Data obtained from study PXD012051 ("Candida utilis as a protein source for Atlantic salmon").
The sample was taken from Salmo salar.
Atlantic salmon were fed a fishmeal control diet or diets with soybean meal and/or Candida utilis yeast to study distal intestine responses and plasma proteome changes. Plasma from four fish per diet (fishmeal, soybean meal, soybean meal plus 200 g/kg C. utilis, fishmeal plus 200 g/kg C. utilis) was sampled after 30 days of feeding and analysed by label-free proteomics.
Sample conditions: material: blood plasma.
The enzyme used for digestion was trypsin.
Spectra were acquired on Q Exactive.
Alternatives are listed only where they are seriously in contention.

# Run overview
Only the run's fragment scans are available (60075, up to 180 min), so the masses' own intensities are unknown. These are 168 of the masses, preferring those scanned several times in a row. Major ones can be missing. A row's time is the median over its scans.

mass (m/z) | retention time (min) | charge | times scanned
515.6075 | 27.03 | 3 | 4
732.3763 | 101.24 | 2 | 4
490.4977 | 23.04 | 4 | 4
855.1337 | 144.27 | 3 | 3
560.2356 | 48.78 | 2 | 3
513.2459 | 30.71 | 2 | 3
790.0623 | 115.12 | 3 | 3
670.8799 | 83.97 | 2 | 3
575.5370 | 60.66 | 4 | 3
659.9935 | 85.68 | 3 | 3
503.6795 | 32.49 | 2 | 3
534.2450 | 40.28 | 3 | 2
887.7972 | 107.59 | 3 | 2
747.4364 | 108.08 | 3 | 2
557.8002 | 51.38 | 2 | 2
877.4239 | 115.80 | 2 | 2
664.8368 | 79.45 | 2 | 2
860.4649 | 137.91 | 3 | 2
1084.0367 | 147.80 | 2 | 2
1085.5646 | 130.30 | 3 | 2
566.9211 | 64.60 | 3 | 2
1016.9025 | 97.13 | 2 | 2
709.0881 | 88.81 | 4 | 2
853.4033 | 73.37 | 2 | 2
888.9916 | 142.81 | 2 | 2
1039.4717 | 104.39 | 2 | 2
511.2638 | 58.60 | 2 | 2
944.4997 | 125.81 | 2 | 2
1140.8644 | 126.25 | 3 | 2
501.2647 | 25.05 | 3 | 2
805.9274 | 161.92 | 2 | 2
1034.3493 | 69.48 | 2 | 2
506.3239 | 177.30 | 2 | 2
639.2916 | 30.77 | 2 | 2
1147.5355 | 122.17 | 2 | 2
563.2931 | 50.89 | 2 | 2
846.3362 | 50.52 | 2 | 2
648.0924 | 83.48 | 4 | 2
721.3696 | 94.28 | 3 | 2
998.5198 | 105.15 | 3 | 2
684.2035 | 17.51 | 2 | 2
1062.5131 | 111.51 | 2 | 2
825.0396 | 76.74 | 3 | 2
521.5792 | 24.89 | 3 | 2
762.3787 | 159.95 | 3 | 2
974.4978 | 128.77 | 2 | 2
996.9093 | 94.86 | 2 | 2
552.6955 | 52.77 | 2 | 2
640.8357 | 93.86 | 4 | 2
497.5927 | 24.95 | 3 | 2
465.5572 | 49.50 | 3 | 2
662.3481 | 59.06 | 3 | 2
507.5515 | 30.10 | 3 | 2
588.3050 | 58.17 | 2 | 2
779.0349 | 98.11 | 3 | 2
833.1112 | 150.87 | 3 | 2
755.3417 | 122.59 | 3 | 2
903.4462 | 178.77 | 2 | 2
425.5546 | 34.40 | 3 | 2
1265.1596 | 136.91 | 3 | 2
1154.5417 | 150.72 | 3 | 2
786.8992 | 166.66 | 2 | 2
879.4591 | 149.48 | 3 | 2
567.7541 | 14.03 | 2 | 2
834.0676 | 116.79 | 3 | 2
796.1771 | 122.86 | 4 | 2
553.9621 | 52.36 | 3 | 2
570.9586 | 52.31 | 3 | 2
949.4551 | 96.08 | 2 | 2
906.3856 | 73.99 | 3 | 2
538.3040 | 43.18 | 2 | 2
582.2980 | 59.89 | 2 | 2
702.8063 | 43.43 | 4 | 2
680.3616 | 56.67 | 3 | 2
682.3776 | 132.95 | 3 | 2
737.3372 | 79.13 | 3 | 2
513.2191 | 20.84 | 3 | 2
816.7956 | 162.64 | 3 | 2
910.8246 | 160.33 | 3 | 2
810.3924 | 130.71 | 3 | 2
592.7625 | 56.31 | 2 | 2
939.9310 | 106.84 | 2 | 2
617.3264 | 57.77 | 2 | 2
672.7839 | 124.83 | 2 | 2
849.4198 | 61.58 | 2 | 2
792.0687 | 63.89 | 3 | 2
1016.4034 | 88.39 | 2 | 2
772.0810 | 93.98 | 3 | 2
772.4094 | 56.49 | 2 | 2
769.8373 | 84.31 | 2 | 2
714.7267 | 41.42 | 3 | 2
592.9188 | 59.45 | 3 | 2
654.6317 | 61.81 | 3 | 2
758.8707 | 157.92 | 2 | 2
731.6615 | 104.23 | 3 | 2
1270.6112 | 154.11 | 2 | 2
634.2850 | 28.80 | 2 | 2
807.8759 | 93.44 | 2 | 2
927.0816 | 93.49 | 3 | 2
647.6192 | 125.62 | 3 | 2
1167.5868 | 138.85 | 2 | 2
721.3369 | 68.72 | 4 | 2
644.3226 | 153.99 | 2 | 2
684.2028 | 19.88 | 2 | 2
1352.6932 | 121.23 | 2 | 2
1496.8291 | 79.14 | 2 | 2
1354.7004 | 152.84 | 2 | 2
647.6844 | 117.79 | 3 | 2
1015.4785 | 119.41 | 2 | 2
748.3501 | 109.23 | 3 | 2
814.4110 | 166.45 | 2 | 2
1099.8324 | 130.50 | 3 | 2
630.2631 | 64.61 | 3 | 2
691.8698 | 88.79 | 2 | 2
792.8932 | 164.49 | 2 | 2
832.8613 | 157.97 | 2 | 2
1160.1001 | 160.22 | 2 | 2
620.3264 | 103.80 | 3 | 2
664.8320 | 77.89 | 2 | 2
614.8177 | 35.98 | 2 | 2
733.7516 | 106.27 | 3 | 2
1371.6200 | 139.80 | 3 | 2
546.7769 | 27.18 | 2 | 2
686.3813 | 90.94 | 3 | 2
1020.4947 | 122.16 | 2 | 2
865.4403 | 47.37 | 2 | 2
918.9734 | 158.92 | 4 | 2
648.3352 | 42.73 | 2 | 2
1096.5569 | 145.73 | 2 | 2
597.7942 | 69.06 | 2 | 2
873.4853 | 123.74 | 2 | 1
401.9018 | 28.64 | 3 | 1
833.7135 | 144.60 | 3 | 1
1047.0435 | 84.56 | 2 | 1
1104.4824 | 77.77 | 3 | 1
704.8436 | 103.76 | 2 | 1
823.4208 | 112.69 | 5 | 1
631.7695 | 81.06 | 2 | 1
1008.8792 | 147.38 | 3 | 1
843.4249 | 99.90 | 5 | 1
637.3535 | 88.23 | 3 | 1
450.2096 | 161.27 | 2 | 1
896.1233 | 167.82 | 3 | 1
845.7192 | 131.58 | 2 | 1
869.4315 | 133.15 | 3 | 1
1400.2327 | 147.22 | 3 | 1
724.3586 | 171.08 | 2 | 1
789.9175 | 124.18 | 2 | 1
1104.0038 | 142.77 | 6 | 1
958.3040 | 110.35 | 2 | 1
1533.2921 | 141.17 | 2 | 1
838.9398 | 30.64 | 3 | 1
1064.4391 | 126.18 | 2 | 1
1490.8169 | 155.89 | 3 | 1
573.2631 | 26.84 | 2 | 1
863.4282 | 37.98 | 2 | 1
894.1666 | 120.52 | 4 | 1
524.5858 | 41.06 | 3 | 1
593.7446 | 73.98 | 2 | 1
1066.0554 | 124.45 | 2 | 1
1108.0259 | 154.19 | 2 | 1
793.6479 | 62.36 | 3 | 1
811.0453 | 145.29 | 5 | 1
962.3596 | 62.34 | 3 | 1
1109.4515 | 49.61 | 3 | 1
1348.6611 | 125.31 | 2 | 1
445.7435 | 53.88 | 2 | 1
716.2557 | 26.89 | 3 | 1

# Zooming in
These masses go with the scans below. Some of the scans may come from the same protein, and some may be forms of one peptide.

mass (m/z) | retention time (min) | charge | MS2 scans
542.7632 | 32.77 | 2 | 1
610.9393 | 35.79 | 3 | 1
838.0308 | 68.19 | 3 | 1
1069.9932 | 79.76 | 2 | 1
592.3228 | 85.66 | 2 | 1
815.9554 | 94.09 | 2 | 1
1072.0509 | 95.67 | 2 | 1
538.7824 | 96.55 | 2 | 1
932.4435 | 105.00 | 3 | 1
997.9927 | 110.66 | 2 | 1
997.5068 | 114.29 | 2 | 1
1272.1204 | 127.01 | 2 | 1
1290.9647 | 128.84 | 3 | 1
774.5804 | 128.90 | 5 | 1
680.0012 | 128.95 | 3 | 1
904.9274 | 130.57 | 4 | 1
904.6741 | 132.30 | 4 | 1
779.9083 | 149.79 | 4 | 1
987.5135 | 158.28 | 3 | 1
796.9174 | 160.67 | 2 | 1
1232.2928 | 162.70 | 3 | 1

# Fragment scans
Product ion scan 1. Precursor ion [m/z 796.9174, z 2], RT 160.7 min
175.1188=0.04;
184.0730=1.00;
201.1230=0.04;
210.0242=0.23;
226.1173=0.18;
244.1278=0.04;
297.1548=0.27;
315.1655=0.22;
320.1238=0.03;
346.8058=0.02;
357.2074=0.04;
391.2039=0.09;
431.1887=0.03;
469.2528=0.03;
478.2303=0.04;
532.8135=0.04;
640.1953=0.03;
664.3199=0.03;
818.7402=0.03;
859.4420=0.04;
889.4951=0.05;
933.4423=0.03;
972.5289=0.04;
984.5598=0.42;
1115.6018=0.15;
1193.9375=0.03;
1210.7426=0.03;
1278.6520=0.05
Fragment assignments:
175.1188  y1 +R
984.5598  y8
1115.6018  y9 +M
1278.6520  y10 +Y
244.1278  b2 +(+43.01)-LS
315.1655  b3 +A
478.2303  b4 +Y
226.1173  b2-H2O
297.1548  b3-H2O
Best candidate: (+43.01)-LSAYMPWINSVLR
Estimated confidence: weak, 40%
From: Haptoglobin-like (LOC106598822, A0A1S3R0A6), if the peptide is right

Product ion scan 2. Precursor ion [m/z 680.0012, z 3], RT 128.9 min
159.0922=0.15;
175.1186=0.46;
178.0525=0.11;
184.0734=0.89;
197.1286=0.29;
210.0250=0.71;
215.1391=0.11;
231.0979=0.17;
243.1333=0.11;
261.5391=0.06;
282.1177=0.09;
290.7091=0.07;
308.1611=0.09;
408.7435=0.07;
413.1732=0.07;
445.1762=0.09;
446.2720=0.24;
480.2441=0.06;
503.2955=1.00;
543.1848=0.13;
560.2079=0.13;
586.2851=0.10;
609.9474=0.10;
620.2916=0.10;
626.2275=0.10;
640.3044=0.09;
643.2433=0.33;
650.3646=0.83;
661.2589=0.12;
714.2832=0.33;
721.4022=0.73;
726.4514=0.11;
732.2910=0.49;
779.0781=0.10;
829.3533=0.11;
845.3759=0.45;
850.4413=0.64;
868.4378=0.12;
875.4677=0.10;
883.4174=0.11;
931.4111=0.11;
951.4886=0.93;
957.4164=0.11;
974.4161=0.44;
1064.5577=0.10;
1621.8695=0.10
Fragment assignments:
175.1186  y1 +R
446.2720  y4 +SAI
503.2955  y5 +G
650.3646  y6 +F
721.4022  y7 +A
850.4413  y8 +E
951.4886  y9 +T
1064.5577  y10 +I
282.1177  b2 +(+43.01)-HT
445.1762  b3 +Y
560.2079  b4 +D
661.2589  b5 +T
732.2910  b6 +A
845.3759  b7 +L
974.4161  b8 +E
643.2433  b5-H2O
714.2832  b6-H2O
197.1286  int IT-H2O
215.1391  int IT
231.0979  int TE
243.1333  int LE
Best candidate: (+43.01)-HTYDTALEITEAFGSAIR
Estimated confidence: strong, 85%
From: C3/C5 convertase (LOC106563698, A0A1S3L2E5)

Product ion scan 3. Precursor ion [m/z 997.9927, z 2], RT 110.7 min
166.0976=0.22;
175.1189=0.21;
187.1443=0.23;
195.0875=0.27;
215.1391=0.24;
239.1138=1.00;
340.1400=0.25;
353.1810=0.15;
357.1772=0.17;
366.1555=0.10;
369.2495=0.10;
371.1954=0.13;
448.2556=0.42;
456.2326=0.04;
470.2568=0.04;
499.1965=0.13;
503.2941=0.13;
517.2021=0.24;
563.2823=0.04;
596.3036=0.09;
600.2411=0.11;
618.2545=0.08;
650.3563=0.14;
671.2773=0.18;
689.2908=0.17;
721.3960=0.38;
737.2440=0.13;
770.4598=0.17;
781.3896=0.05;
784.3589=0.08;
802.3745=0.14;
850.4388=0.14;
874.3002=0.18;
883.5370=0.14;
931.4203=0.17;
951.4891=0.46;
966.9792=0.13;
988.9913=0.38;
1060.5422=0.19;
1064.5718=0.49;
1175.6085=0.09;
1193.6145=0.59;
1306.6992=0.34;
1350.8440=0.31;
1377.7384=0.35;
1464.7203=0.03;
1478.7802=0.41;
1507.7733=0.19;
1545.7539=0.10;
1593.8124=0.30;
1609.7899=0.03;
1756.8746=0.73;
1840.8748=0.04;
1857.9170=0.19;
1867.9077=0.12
Relative to scan 2, this peptide measures about 43.01 Da lighter. The peaks in common include scan 2's y1, y5, y6, y7, y8, y9 and y10. Shifted by that mass: scan 2's b2 to 239.1138, b4 to 517.2021, b5 to 618.2545, b6 to 689.2908, b7 to 802.3745.
Fragment assignments:
175.1189  y1 +R
503.2941  y5
650.3563  y6 +F
721.3960  y7 +A
850.4388  y8 +E
951.4891  y9 +T
1064.5718  y10 +I
1193.6145  y11 +E
1306.6992  y12 +L
1377.7384  y13 +A
1478.7802  y14 +T
1593.8124  y15 +D
1756.8746  y16 +Y
1857.9170  y17 +T
239.1138  b2 +HT
517.2021  b4 +YD
618.2545  b5 +T
689.2908  b6 +A
802.3745  b7 +L
931.4203  b8 +E
1175.6085  y11-H2O
1840.8748  y17-NH3
499.1965  b4-H2O
600.2411  b5-H2O
671.2773  b6-H2O
784.3589  b7-H2O
988.9913  precursor-H2O++
187.1443  int IT-CO
215.1391  int IT
Best candidate: HTYDTALEITEAFGSAIR
Estimated confidence: very strong, 99%
From: C3/C5 convertase (LOC106563698, A0A1S3L2E5)

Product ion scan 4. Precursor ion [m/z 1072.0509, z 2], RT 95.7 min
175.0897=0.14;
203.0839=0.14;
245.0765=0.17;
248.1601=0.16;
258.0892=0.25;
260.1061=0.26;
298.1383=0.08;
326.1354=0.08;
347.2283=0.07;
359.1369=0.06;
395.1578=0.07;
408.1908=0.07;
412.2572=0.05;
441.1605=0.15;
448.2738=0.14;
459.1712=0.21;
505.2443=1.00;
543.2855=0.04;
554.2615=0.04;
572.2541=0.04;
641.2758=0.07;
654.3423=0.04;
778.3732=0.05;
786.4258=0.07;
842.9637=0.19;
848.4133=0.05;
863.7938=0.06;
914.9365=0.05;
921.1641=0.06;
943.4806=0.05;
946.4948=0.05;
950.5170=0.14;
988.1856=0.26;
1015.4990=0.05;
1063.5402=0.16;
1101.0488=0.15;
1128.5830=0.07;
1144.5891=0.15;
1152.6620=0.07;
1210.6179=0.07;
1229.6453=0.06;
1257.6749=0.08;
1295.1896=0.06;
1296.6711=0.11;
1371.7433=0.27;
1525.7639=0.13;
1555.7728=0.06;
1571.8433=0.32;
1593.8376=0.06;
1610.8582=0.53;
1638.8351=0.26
Fragment assignments:
248.1601  y2 +TK
408.1908  y3 +C(+57.02)
505.2443  y4 +P
1144.5891  y9
1257.6749  y10 +I
1571.8433  y13 +SIN
786.4258  y13++
842.9637  y14++ +I
245.0765  b2 +ED
459.1712  b4 +VD
572.2541  b5 +I
1525.7639  b13
1638.8351  b14 +I
326.1354  b3-H2O
441.1605  b4-H2O
641.2758  b6-H2O
1610.8582  a14
1063.5402  precursor-NH3++
258.0892  int PC(+57.02)
359.1369  int PC(+57.02)T
Best candidate: EDVDISINIRPIC(+57.02)IPC(+57.02)TK
Estimated confidence: very strong, 99%
From: C3/C5 convertase (LOC106563698, A0A1S3L2E5)

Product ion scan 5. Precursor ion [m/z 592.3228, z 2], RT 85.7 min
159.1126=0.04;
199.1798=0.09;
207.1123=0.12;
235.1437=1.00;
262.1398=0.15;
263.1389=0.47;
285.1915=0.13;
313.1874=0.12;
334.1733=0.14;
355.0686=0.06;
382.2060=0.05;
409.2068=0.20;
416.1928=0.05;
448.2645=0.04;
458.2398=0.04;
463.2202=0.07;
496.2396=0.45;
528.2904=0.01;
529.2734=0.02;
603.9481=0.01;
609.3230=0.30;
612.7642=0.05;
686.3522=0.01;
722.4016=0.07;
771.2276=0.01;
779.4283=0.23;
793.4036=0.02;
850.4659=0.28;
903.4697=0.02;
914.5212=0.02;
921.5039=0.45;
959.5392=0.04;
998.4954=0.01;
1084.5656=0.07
Fragment assignments:
262.1398  y2 +DK
409.2068  y3 +F
496.2396  y4 +S
609.3230  y5 +L
722.4016  y6 +I
779.4283  y7 +G
850.4659  y8 +A
921.5039  y9 +A
1084.5656  y10 +Y
263.1389  b2 +VY
334.1733  b3 +A
235.1437  a2
313.1874  int AAGI
463.2202  int LSFD
Best candidate: VYAAGILSFDK
Estimated confidence: very strong, 99%
From: Haptoglobin-like (LOC106598822, A0A1S3R0A6)

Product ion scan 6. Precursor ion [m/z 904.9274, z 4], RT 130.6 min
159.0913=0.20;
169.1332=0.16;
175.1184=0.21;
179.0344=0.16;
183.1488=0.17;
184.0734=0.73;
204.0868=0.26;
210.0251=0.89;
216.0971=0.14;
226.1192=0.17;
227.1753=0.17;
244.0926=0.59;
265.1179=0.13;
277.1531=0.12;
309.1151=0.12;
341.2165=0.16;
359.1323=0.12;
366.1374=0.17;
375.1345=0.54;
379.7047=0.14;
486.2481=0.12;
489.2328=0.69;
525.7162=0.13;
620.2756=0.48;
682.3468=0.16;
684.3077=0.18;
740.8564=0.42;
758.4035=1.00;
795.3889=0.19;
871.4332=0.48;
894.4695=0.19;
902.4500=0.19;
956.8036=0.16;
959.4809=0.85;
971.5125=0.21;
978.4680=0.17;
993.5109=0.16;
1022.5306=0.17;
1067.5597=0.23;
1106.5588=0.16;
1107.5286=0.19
Fragment assignments:
758.4035  y7
379.7047  y7++
902.4500  y9 +GS
959.4809  y10 +G
244.0926  b2 +NE
375.1345  b3 +M
684.3077  b11++
740.8564  b12++ +L
1107.5286  b19-H2O++
216.0971  a2
Best candidate: NEMLFMEVHHVLIFFTDGAYNM(+15.99)GGSPENTVAK with an M+2 precursor
Estimated confidence: weak, 55%
From: C3/C5 convertase (LOC106563698, A0A1S3L2E5), if the peptide is right

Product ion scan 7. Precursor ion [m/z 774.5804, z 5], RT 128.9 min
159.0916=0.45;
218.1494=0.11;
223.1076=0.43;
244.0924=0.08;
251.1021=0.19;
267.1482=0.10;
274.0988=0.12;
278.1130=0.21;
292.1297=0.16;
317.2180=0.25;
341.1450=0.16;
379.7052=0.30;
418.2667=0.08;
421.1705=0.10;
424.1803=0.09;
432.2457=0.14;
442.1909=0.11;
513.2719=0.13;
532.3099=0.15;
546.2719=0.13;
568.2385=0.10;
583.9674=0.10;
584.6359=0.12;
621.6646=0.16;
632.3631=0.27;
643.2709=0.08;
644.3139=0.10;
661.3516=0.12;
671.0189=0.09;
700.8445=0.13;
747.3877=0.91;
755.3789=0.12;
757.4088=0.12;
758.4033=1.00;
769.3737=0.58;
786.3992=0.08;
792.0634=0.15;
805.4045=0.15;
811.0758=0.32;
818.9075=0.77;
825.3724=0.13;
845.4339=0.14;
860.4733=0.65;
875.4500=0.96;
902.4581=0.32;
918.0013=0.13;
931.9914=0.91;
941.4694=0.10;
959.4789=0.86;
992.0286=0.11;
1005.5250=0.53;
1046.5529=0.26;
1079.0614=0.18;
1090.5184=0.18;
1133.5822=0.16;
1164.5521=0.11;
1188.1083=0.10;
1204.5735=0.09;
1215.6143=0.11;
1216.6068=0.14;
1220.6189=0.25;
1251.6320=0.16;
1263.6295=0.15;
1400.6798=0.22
Fragment assignments:
218.1494  y2 +AK
317.2180  y3 +V
418.2667  y4 +T
532.3099  y5 +N
661.3516  y6 +E
758.4033  y7 +P
379.7052  y7++
845.4339  y8 +S
902.4581  y9 +G
959.4789  y10 +G
1090.5184  y11 +M
644.3139  b5
757.4088  b6 +L
1164.5521  b9 +FME
1263.6295  b10 +V
1400.6798  b11 +H
700.8445  b11++
769.3737  b12++ +H
818.9075  b13++ +V
546.2719  b13+++
875.4500  b14++ +L
583.9674  b14+++
931.9914  b15++ +I
621.6646  b15+++
1005.5250  b16++ +F
1079.0614  b17++ +F
1215.6143  b20++ +TDG
941.4694  y10-H2O
244.0924  int NE
278.1130  int YN
292.1297  int GAY
341.1450  int PEN
421.1705  int FTDG
442.1909  int PENT
Best candidate: LRNEMLFMEVHHVLIFFTDGAYNMGGSPENTVAK with an M+1 precursor
Estimated confidence: very strong, 98%
From: C3/C5 convertase (LOC106563698, A0A1S3L2E5)

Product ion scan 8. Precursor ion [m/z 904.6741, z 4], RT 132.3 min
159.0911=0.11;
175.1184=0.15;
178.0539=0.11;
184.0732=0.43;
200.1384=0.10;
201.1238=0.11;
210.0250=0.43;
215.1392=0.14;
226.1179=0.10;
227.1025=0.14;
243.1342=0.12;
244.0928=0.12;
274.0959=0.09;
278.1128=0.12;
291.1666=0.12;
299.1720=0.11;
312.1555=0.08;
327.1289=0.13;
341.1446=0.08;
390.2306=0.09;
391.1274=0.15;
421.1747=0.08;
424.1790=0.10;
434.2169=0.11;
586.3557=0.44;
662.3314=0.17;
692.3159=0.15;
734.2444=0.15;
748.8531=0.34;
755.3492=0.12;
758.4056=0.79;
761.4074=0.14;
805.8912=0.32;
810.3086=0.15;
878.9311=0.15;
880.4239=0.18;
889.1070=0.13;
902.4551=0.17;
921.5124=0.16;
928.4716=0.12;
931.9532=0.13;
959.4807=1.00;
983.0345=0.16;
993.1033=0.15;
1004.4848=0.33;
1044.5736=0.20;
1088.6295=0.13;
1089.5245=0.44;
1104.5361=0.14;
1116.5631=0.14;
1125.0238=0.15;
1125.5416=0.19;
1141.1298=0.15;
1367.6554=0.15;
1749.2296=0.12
Fragment assignments:
758.4056  y7
902.4551  y9 +GS
959.4807  y10 +G
244.0928  b2 +NE
391.1274  b3 +M(+15.99)
692.3159  b11++
748.8531  b12++ +L
878.9311  b14++ +IF
200.1384  y2-H2O
201.1238  y2-NH3
327.1289  b3-CH4SO
341.1446  int PEN
421.1747  int FTDG
Best candidate: NEM(+15.99)LFMEVHHVLIFFTDGAYNMGGSPENTVAK with an M+1 precursor
Estimated confidence: moderate, 80%
Next best: NEM(+15.99)LFMEVHHVLIFFTDGAYN(+0.98)MGGSPENTVAK (very weak, 5%)
The 1 Da shift has two readings: isotope or deamidation.
From: C3/C5 convertase (LOC106563698, A0A1S3L2E5)

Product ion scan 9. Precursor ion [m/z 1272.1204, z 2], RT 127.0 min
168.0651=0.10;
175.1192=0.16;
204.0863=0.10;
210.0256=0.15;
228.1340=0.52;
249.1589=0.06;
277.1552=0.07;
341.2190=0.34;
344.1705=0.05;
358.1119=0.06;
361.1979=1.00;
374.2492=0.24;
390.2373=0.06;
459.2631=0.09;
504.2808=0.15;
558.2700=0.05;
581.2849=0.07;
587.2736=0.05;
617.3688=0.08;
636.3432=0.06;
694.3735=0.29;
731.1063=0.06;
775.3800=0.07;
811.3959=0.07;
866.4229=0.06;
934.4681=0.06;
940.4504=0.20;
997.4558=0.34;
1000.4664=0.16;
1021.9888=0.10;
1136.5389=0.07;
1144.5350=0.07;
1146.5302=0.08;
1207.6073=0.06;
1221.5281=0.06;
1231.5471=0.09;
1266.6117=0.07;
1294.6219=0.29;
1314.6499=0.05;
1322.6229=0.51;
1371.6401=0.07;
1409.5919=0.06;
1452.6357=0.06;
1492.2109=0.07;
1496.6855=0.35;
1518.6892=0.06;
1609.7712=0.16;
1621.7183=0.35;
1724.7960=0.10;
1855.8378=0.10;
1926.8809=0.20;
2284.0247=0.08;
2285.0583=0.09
Fragment assignments:
175.1192  y1 +R
374.2492  y3 +KA
636.3432  y5 +FD
1207.6073  y10
1294.6219  y11 +S
1496.6855  y13 +SD
1609.7712  y14 +I
1724.7960  y15 +D
1855.8378  y16 +M
1926.8809  y17 +A
228.1340  b2 +LN
341.2190  b3 +I
504.2808  b4 +Y
617.3688  b5 +I
934.4681  b8 +AMD
390.2373  int IYI
Best candidate: LNIYIAMDISDSIAEEEFDKAR
Estimated confidence: very strong, 99%
From: C3/C5 convertase (LOC106563698, A0A1S3L2E5)

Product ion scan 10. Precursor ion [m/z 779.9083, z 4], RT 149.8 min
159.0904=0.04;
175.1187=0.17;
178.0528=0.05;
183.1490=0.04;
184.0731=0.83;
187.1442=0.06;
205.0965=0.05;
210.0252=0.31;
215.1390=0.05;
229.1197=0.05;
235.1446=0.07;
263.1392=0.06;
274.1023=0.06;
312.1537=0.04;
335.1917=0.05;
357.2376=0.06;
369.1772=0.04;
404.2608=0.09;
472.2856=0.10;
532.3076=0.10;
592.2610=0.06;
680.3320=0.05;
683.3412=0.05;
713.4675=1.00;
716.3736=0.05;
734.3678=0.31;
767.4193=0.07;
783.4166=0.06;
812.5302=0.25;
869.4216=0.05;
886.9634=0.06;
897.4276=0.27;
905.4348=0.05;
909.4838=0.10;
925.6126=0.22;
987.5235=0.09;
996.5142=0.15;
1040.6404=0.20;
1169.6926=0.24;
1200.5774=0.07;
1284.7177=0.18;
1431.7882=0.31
Fragment assignments:
175.1187  y1 +R
404.2608  y3 +TK
713.4675  y6 +PLV
357.2376  y6++
812.5302  y7 +V
925.6126  y8 +I
1040.6404  y9 +D
1169.6926  y10 +E
1284.7177  y11 +D
1431.7882  y12 +F
909.4838  y16++
987.5235  y18++ +GV
734.3678  b6
897.4276  b7 +Y
996.5142  b8 +V
1200.5774  b10 +FG
716.3736  b6-H2O
205.0965  int FG
229.1197  int LD
235.1446  int VY-CO
263.1392  int VY
274.1023  int GSE
Best candidate: DKYLDVYVFGVGSEIFDEDIVPLVTKR
Estimated confidence: very strong, 99%
From: C3/C5 convertase (LOC106563698, A0A1S3L2E5)

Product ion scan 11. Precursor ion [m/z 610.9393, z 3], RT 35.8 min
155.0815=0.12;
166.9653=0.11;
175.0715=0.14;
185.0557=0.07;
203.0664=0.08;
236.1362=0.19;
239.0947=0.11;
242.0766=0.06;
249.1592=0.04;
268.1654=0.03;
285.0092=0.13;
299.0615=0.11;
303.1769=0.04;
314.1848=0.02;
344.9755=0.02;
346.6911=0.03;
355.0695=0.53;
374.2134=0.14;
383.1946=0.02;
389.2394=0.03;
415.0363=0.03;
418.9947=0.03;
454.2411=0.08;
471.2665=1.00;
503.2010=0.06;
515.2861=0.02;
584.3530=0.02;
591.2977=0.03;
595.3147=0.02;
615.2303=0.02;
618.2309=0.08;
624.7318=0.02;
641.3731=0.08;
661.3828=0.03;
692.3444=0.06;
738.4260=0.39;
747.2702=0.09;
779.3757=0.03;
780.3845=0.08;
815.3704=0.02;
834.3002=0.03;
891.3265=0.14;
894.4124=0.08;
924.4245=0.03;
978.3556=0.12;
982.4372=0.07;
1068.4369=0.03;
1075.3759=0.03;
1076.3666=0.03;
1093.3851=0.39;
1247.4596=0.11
Fragment assignments:
303.1769  y3 +GAR
374.2134  y4 +A
471.2665  y5 +P
236.1362  y5++
584.3530  y6 +I
641.3731  y7 +G
738.4260  y8 +P
203.0664  b2 +DS
978.3556  b9
1093.3851  b10 +D
1247.4596  b12 +PG
454.2411  y5-NH3
185.0557  b2-H2O
242.0766  b3-H2O
1075.3759  b10-H2O
1076.3666  b10-NH3
615.2303  b12-H2O++
175.0715  a2
155.0815  int PG
268.1654  int PGI
383.1946  int DPGI
503.2010  int DRC(+57.02)A
Best candidate: DSGSEDRC(+57.02)ADPGIPAGAR
Estimated confidence: strong, 90%
From: C3/C5 convertase (LOC106563698, A0A1S3L2E5)

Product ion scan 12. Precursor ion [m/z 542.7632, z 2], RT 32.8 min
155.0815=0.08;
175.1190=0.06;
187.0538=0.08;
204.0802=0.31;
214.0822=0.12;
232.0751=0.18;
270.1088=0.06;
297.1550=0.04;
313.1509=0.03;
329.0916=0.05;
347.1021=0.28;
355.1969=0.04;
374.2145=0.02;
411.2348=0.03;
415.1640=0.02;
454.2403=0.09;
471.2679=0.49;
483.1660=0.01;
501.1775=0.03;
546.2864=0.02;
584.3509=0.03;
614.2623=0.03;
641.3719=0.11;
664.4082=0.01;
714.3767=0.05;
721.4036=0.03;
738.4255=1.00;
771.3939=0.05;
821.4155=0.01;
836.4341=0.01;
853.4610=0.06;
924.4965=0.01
Compared with scan 11, this peptide measures about 746.28 Da lighter. Recurring here: scan 11's y4, y5, y6, y7 and y8. Moved by the same mass: that scan's b9 to 232.0751 (b2 here), b10 to 347.1021 (b3 here), b12 to 501.1775 (b5 here).
Fragment assignments:
175.1190  y1 +R
374.2145  y4 +AGA
471.2679  y5 +P
584.3509  y6 +I
641.3719  y7 +G
738.4255  y8 +P
853.4610  y9 +D
924.4965  y10 +A
232.0751  b2 +C(+57.02)A
347.1021  b3 +D
501.1775  b5 +PG
614.2623  b6 +I
454.2403  y5-NH3
721.4036  y8-NH3
836.4341  y9-NH3
329.0916  b3-H2O
483.1660  b5-H2O
204.0802  a2
155.0815  int PG
270.1088  int DPG
297.1550  int PAGA
Best candidate: C(+57.02)ADPGIPAGAR
Estimated confidence: very strong, 99%
From: C3/C5 convertase (LOC106563698, A0A1S3L2E5)

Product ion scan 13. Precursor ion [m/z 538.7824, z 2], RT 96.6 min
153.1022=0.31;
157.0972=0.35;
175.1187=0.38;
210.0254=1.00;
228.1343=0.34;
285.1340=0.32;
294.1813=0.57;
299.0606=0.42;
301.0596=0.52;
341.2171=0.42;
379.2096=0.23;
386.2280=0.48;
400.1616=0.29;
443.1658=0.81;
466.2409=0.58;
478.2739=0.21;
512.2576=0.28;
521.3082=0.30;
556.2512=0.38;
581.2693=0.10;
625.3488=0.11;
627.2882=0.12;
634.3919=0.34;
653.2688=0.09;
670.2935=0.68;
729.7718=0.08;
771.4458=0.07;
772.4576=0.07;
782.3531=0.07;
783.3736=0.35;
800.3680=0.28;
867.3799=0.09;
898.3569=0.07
Fragment assignments:
294.1813  y2 +FK
521.3082  y4 +NL
634.3919  y5 +I
771.4458  y6 +H
386.2280  y6++
443.1658  b3 +(+43.01)-DFH
556.2512  b4 +I
670.2935  b5 +N
783.3736  b6 +L
653.2688  b5-NH3
341.2171  int INL
478.2739  int HINL
512.2576  int FHIN
Best candidate: (+43.01)-DFHINLFK
Estimated confidence: moderate, 75%
From: C3/C5 convertase (LOC106563698, A0A1S3L2E5), if the peptide is right

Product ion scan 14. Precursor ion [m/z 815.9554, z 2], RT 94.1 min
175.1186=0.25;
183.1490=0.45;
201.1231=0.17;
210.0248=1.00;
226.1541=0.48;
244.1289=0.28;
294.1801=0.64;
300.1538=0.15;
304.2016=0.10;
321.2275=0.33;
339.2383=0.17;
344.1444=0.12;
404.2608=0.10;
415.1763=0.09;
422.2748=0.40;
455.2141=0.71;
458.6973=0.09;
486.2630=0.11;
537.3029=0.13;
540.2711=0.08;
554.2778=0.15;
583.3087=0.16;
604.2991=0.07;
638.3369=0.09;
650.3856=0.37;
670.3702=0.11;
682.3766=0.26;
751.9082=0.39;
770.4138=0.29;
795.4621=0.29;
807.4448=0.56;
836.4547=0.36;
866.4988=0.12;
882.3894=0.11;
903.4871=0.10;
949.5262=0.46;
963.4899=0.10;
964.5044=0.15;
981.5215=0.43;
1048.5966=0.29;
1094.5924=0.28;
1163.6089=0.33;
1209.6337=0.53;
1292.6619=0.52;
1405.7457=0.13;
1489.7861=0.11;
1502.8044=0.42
Fragment assignments:
294.1801  y2 +FK
422.2748  y3 +K
537.3029  y4 +D
650.3856  y5 +L
836.4547  y7 +AD
949.5262  y8 +L
1048.5966  y9 +V
1163.6089  y10 +D
1292.6619  y11 +E
1405.7457  y12 +L
1502.8044  y13 +P
751.9082  y13++
226.1541  b2 +KP
339.2383  b3 +L
583.3087  b5 +ED
682.3766  b6 +V
795.4621  b7 +L
866.4988  b8 +A
981.5215  b9 +D
1094.5924  b10 +L
1209.6337  b11 +D
638.3369  y11-NH3++
321.2275  b3-H2O
964.5044  b9-NH3
807.4448  precursor-NH3++
244.1289  int DK
300.1538  int LAD
344.1444  int EDV
455.2141  int PLED
554.2778  int PLEDV
Best candidate: KPLEDVLADLDKFK
Estimated confidence: very strong, 99%
From: C3/C5 convertase (LOC106563698, A0A1S3L2E5)

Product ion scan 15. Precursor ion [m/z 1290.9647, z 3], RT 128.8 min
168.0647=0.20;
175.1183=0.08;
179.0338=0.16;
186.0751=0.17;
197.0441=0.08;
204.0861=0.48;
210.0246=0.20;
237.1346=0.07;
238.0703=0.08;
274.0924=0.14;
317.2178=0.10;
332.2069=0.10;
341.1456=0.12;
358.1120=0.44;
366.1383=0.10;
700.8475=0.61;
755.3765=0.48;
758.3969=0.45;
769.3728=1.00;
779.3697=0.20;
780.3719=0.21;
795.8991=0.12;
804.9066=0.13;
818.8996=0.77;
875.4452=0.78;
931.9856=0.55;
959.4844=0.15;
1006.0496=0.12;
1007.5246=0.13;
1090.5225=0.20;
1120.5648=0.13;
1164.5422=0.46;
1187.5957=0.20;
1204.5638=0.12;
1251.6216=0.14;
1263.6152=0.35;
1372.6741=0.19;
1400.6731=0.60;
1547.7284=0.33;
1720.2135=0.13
Fragment assignments:
317.2178  y3 +VAK
758.3969  y7
959.4844  y10 +GGS
1090.5225  y11 +M
1204.5638  y12 +N
1164.5422  b9
1263.6152  b10 +V
1400.6731  b11 +H
700.8475  b11++
769.3728  b12++ +H
818.8996  b13++ +V
875.4452  b14++ +L
931.9856  b15++ +I
1547.7284  y28-NH3++
1120.5648  b18-H2O++
1372.6741  a11
237.1346  int VH
341.1456  int PEN
Best candidate: LRNEMLFMEVHHVLIFFTDGAYNMGGSPENTVAK with an M+3 precursor
Estimated confidence: strong, 90%
From: C3/C5 convertase (LOC106563698, A0A1S3L2E5)

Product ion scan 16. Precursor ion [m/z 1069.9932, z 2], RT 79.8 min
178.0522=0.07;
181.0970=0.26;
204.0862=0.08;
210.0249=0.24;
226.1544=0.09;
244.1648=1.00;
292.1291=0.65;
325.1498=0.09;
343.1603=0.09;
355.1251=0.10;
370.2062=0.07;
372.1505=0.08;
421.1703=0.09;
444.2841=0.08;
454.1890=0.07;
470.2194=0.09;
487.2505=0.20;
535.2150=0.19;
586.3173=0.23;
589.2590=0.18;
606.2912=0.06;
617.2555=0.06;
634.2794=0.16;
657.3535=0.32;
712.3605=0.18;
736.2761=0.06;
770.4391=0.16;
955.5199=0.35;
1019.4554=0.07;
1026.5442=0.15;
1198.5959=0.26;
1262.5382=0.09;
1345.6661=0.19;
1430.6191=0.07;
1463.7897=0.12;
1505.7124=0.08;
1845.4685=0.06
Fragment assignments:
244.1648  y2 +PK
487.2505  y4 +QD
586.3173  y5 +V
657.3535  y6 +A
770.4391  y7 +L
955.5199  y10 +GGA
1026.5442  y11 +A
1198.5959  y13 +GD
1345.6661  y14 +F
1505.7124  y15 +C(+57.02)
292.1291  b2 +YQ
421.1703  b3 +E
535.2150  b4 +N
634.2794  b5 +V
226.1544  y2-H2O
470.2194  y4-NH3
617.2555  b5-NH3
325.1498  int ENV-H2O
343.1603  int ENV
372.1505  int QEN
Best candidate: YQENVC(+57.02)FGDAGGALAVQDPK
Estimated confidence: very strong, 99%
From: Haptoglobin-like (LOC106598822, A0A1S3R0A6)

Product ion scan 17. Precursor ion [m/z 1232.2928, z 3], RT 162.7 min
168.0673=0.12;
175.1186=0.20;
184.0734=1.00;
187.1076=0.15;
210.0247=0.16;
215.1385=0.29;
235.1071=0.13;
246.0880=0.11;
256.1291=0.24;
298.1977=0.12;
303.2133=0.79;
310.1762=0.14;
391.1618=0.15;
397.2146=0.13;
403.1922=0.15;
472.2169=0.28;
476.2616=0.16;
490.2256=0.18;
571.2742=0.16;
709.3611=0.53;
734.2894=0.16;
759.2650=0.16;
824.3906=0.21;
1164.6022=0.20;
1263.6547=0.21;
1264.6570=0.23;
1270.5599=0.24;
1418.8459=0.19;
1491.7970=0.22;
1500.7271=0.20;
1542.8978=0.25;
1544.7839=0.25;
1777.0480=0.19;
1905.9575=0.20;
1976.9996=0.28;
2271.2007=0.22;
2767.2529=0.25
Fragment assignments:
175.1186  y1 +R
303.2133  y2 +K
709.3611  y6
824.3906  y7 +D
1164.6022  y10 +NII
1263.6547  y11 +V
1491.7970  y13 +EV
1905.9575  y17
1976.9996  y18 +A
2271.2007  y20 +FF
1544.7839  y27++
187.1076  b2 +VS
256.1291  b3-H2O
403.1922  b4-H2O
490.2256  b5-H2O
235.1071  int SF
1264.6570  y11 isotope
Best candidate: VSSFSVSPN(+0.98)YEIIFFASDVLEVVNIIDFSGDKR
Estimated confidence: weak, 60%
Next best: VSSFSVSPNYEIIFFASDVLEVVNIIDFSGDKR with an M+1 precursor (very weak, 30%)
The 1 Da shift has two readings: isotope or deamidation.
From: C3/C5 convertase (LOC106563698, A0A1S3L2E5)

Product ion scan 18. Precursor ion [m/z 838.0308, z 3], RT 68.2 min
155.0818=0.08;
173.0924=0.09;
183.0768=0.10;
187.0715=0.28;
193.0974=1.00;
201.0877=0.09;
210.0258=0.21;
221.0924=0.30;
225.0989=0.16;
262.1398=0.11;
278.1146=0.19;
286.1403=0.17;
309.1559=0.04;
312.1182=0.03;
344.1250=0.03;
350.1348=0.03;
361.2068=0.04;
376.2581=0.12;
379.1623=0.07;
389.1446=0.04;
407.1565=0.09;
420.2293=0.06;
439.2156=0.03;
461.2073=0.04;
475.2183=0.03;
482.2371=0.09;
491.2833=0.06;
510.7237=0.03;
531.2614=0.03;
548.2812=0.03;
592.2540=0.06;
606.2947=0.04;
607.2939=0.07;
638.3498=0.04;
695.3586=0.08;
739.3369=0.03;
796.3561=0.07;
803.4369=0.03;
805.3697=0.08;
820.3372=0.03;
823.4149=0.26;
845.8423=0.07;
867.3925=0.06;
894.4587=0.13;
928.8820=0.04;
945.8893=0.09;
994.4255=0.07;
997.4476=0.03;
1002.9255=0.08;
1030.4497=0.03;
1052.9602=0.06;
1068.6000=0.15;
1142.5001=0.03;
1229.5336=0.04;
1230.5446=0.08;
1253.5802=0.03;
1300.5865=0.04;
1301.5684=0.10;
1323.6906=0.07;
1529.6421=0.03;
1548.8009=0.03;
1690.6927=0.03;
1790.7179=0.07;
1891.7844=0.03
Fragment assignments: -
Best candidate: no reliable match

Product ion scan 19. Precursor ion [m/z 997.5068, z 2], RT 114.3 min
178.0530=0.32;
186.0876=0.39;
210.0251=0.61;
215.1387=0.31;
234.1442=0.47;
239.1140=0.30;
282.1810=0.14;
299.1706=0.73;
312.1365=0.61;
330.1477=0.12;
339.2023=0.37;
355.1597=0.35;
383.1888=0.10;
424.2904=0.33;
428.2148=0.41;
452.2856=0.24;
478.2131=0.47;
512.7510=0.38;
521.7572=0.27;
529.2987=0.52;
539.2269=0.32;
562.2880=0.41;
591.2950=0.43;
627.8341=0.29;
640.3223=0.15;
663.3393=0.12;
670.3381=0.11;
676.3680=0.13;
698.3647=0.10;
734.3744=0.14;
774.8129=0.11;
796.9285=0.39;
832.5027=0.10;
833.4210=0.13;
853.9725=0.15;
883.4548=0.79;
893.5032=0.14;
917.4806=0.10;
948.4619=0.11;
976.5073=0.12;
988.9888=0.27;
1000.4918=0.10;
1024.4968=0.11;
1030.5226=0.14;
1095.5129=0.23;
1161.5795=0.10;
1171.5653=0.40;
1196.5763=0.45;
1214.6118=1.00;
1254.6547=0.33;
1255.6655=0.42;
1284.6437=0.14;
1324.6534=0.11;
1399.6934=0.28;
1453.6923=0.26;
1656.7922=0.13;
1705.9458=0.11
Fragment assignments:
234.1442  y2 +SK
478.2131  y4 +DE
591.2950  y5 +I
833.4210  y7 +EI
948.4619  y8 +D
1095.5129  y9 +F
1196.5763  y10 +T
1324.6534  y11 +K
1453.6923  y12 +E
186.0876  b2 +NA
299.1706  b3 +I
428.2148  b4 +E
670.3381  b6 +LE
1161.5795  b10
988.9888  precursor-NH3++
Best candidate: NAIELEKTFDEIIDESK
Estimated confidence: very strong, 99%
From: C3/C5 convertase (LOC106563698, A0A1S3L2E5)

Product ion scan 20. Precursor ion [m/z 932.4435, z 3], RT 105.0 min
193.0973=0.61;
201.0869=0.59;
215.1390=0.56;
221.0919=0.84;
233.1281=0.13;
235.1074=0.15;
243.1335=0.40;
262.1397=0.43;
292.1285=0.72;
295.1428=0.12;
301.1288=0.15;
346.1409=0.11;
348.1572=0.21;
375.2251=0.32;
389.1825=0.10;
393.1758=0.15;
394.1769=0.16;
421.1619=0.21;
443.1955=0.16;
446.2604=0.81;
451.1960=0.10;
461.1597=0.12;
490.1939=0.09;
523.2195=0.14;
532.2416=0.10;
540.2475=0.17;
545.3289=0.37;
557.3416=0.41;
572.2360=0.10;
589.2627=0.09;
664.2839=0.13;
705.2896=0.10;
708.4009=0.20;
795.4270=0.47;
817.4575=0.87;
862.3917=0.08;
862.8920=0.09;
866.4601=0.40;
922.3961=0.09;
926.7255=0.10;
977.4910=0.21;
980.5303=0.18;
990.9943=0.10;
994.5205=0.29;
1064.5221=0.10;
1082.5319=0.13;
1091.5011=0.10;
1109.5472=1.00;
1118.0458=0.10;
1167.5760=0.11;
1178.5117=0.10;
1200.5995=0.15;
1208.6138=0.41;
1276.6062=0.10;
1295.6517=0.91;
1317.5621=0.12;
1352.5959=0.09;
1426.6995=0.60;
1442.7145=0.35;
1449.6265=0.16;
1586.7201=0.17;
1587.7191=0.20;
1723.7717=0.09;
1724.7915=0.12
Fragment assignments:
557.3416  y5
817.4575  y7 +PY
980.5303  y8 +Y
1200.5995  y10 +GY
1426.6995  y12 +PE
1586.7201  y13 +C(+57.02)
1723.7717  y14 +H
862.3917  y14++
243.1335  b2 +LE
532.2416  b5-H2O
215.1390  a2
389.1825  int GSIM
461.1597  int YHC(+57.02)
862.8920  y14++ isotope
1587.7191  y13 isotope
Best candidate: LEYGSIMIYHC(+57.02)PEGYYPYPALTR with an M+2 precursor
Estimated confidence: strong, 90%
From: C3/C5 convertase (LOC106563698, A0A1S3L2E5)

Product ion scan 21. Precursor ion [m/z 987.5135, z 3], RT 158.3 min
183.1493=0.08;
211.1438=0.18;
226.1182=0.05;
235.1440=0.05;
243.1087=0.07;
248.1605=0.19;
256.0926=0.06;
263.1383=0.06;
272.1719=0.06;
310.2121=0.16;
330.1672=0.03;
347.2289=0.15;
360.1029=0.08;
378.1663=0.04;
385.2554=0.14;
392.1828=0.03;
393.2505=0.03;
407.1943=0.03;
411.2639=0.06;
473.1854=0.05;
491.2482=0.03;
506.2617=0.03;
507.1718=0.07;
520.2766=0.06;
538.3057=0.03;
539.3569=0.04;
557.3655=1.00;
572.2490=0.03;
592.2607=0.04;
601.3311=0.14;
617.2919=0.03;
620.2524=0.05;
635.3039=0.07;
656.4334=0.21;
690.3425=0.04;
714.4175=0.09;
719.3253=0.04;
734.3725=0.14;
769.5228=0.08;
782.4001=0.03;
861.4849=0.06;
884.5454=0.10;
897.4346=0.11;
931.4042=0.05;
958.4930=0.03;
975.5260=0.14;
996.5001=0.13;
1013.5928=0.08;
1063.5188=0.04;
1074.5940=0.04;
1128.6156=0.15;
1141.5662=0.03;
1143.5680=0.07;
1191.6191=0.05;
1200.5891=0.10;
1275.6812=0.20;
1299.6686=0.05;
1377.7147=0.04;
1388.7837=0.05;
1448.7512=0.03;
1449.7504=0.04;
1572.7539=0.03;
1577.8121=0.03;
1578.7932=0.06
Against scan 10, the neutral mass is about 156.09 Da lighter. Recurring here: that scan's b6, b7, b8 and b10. Shifted by that mass: that scan's y7 to 656.4334 (y6 here), y8 to 769.5228 (y7 here), y9 to 884.5454 (y8 here), y10 to 1013.5928 (y9 here), y11 to 1128.6156 (y10 here).
Fragment assignments:
248.1605  y2 +TK
347.2289  y3 +V
557.3655  y5 +PL
656.4334  y6 +V
769.5228  y7 +I
884.5454  y8 +D
1013.5928  y9 +E
1128.6156  y10 +D
1275.6812  y11 +F
407.1943  b3 +DKY
520.2766  b4 +L
635.3039  b5 +D
734.3725  b6 +V
897.4346  b7 +Y
996.5001  b8 +V
1143.5680  b9 +F
1200.5891  b10 +G
1299.6686  b11 +V
1572.7539  b14 +GSE
539.3569  y5-H2O
226.1182  b2-H2O
617.2919  b5-H2O
183.1493  int PL-CO
211.1438  int PL
235.1440  int VY-CO
263.1383  int VY
310.2121  int IVP
330.1672  int SEI
360.1029  int DED
378.1663  int DVY
392.1828  int YLD
473.1854  int DEDI
491.2482  int YLDV
507.1718  int FDED
Best candidate: DKYLDVYVFGVGSEIFDEDIVPLVTK
Estimated confidence: very strong, 99%
From: C3/C5 convertase (LOC106563698, A0A1S3L2E5)

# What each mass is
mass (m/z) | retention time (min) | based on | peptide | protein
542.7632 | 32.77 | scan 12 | C(+57.02)ADPGIPAGAR | C3/C5 convertase (A0A1S3L2E5)
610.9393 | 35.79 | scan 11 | DSGSEDRC(+57.02)ADPGIPAGAR | C3/C5 convertase (A0A1S3L2E5)
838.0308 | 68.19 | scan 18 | not assigned | -
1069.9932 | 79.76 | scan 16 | YQENVC(+57.02)FGDAGGALAVQDPK | Haptoglobin-like (A0A1S3R0A6)
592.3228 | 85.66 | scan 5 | VYAAGILSFDK | Haptoglobin-like (A0A1S3R0A6)
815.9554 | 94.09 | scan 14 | KPLEDVLADLDKFK | C3/C5 convertase (A0A1S3L2E5)
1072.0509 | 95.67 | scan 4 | EDVDISINIRPIC(+57.02)IPC(+57.02)TK | C3/C5 convertase (A0A1S3L2E5)
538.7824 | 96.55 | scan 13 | (+43.01)-DFHINLFK (uncertain) | C3/C5 convertase (A0A1S3L2E5), if the peptide is right
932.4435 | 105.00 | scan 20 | LEYGSIMIYHC(+57.02)PEGYYPYPALTR with an M+2 precursor | C3/C5 convertase (A0A1S3L2E5)
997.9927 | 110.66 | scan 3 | HTYDTALEITEAFGSAIR | C3/C5 convertase (A0A1S3L2E5)
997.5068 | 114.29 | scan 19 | NAIELEKTFDEIIDESK | C3/C5 convertase (A0A1S3L2E5)
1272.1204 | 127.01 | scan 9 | LNIYIAMDISDSIAEEEFDKAR | C3/C5 convertase (A0A1S3L2E5)
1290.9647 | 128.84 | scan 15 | LRNEMLFMEVHHVLIFFTDGAYNMGGSPENTVAK with an M+3 precursor | C3/C5 convertase (A0A1S3L2E5)
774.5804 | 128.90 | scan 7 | LRNEMLFMEVHHVLIFFTDGAYNMGGSPENTVAK with an M+1 precursor | C3/C5 convertase (A0A1S3L2E5)
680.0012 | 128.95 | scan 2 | (+43.01)-HTYDTALEITEAFGSAIR | C3/C5 convertase (A0A1S3L2E5)
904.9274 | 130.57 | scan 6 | NEMLFMEVHHVLIFFTDGAYNM(+15.99)GGSPENTVAK with an M+2 precursor (uncertain) | C3/C5 convertase (A0A1S3L2E5), if the peptide is right
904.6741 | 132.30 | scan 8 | NEM(+15.99)LFMEVHHVLIFFTDGAYNMGGSPENTVAK with an M+1 precursor (uncertain) | C3/C5 convertase (A0A1S3L2E5)
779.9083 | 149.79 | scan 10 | DKYLDVYVFGVGSEIFDEDIVPLVTKR | C3/C5 convertase (A0A1S3L2E5)
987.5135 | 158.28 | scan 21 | DKYLDVYVFGVGSEIFDEDIVPLVTK | C3/C5 convertase (A0A1S3L2E5)
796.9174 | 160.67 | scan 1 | (+43.01)-LSAYMPWINSVLR (only a guess) | Haptoglobin-like (A0A1S3R0A6), if the peptide is right
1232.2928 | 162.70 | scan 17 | VSSFSVSPN(+0.98)YEIIFFASDVLEVVNIIDFSGDKR (uncertain) | C3/C5 convertase (A0A1S3L2E5)

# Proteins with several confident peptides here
- Scans 2, 3, 4, 7, 8, 9, 10, 11, 12, 14, 15, 17, 19, 20 and 21: 13 peptides of C3/C5 convertase (LOC106563698, A0A1S3L2E5). These scans cover residues 48-70, 153-170, 217-234, 261-282, 292-338, 365-398, 412-438, 449-465 and 579-596 of its 773 residues. Scans 6 and 13 may belong here too.
- Scans 5 and 16: 2 peptides of Haptoglobin-like (LOC106598822, A0A1S3R0A6). These scans cover residues 236-255 and 259-269 of its 316 residues. Scan 1 may belong here too.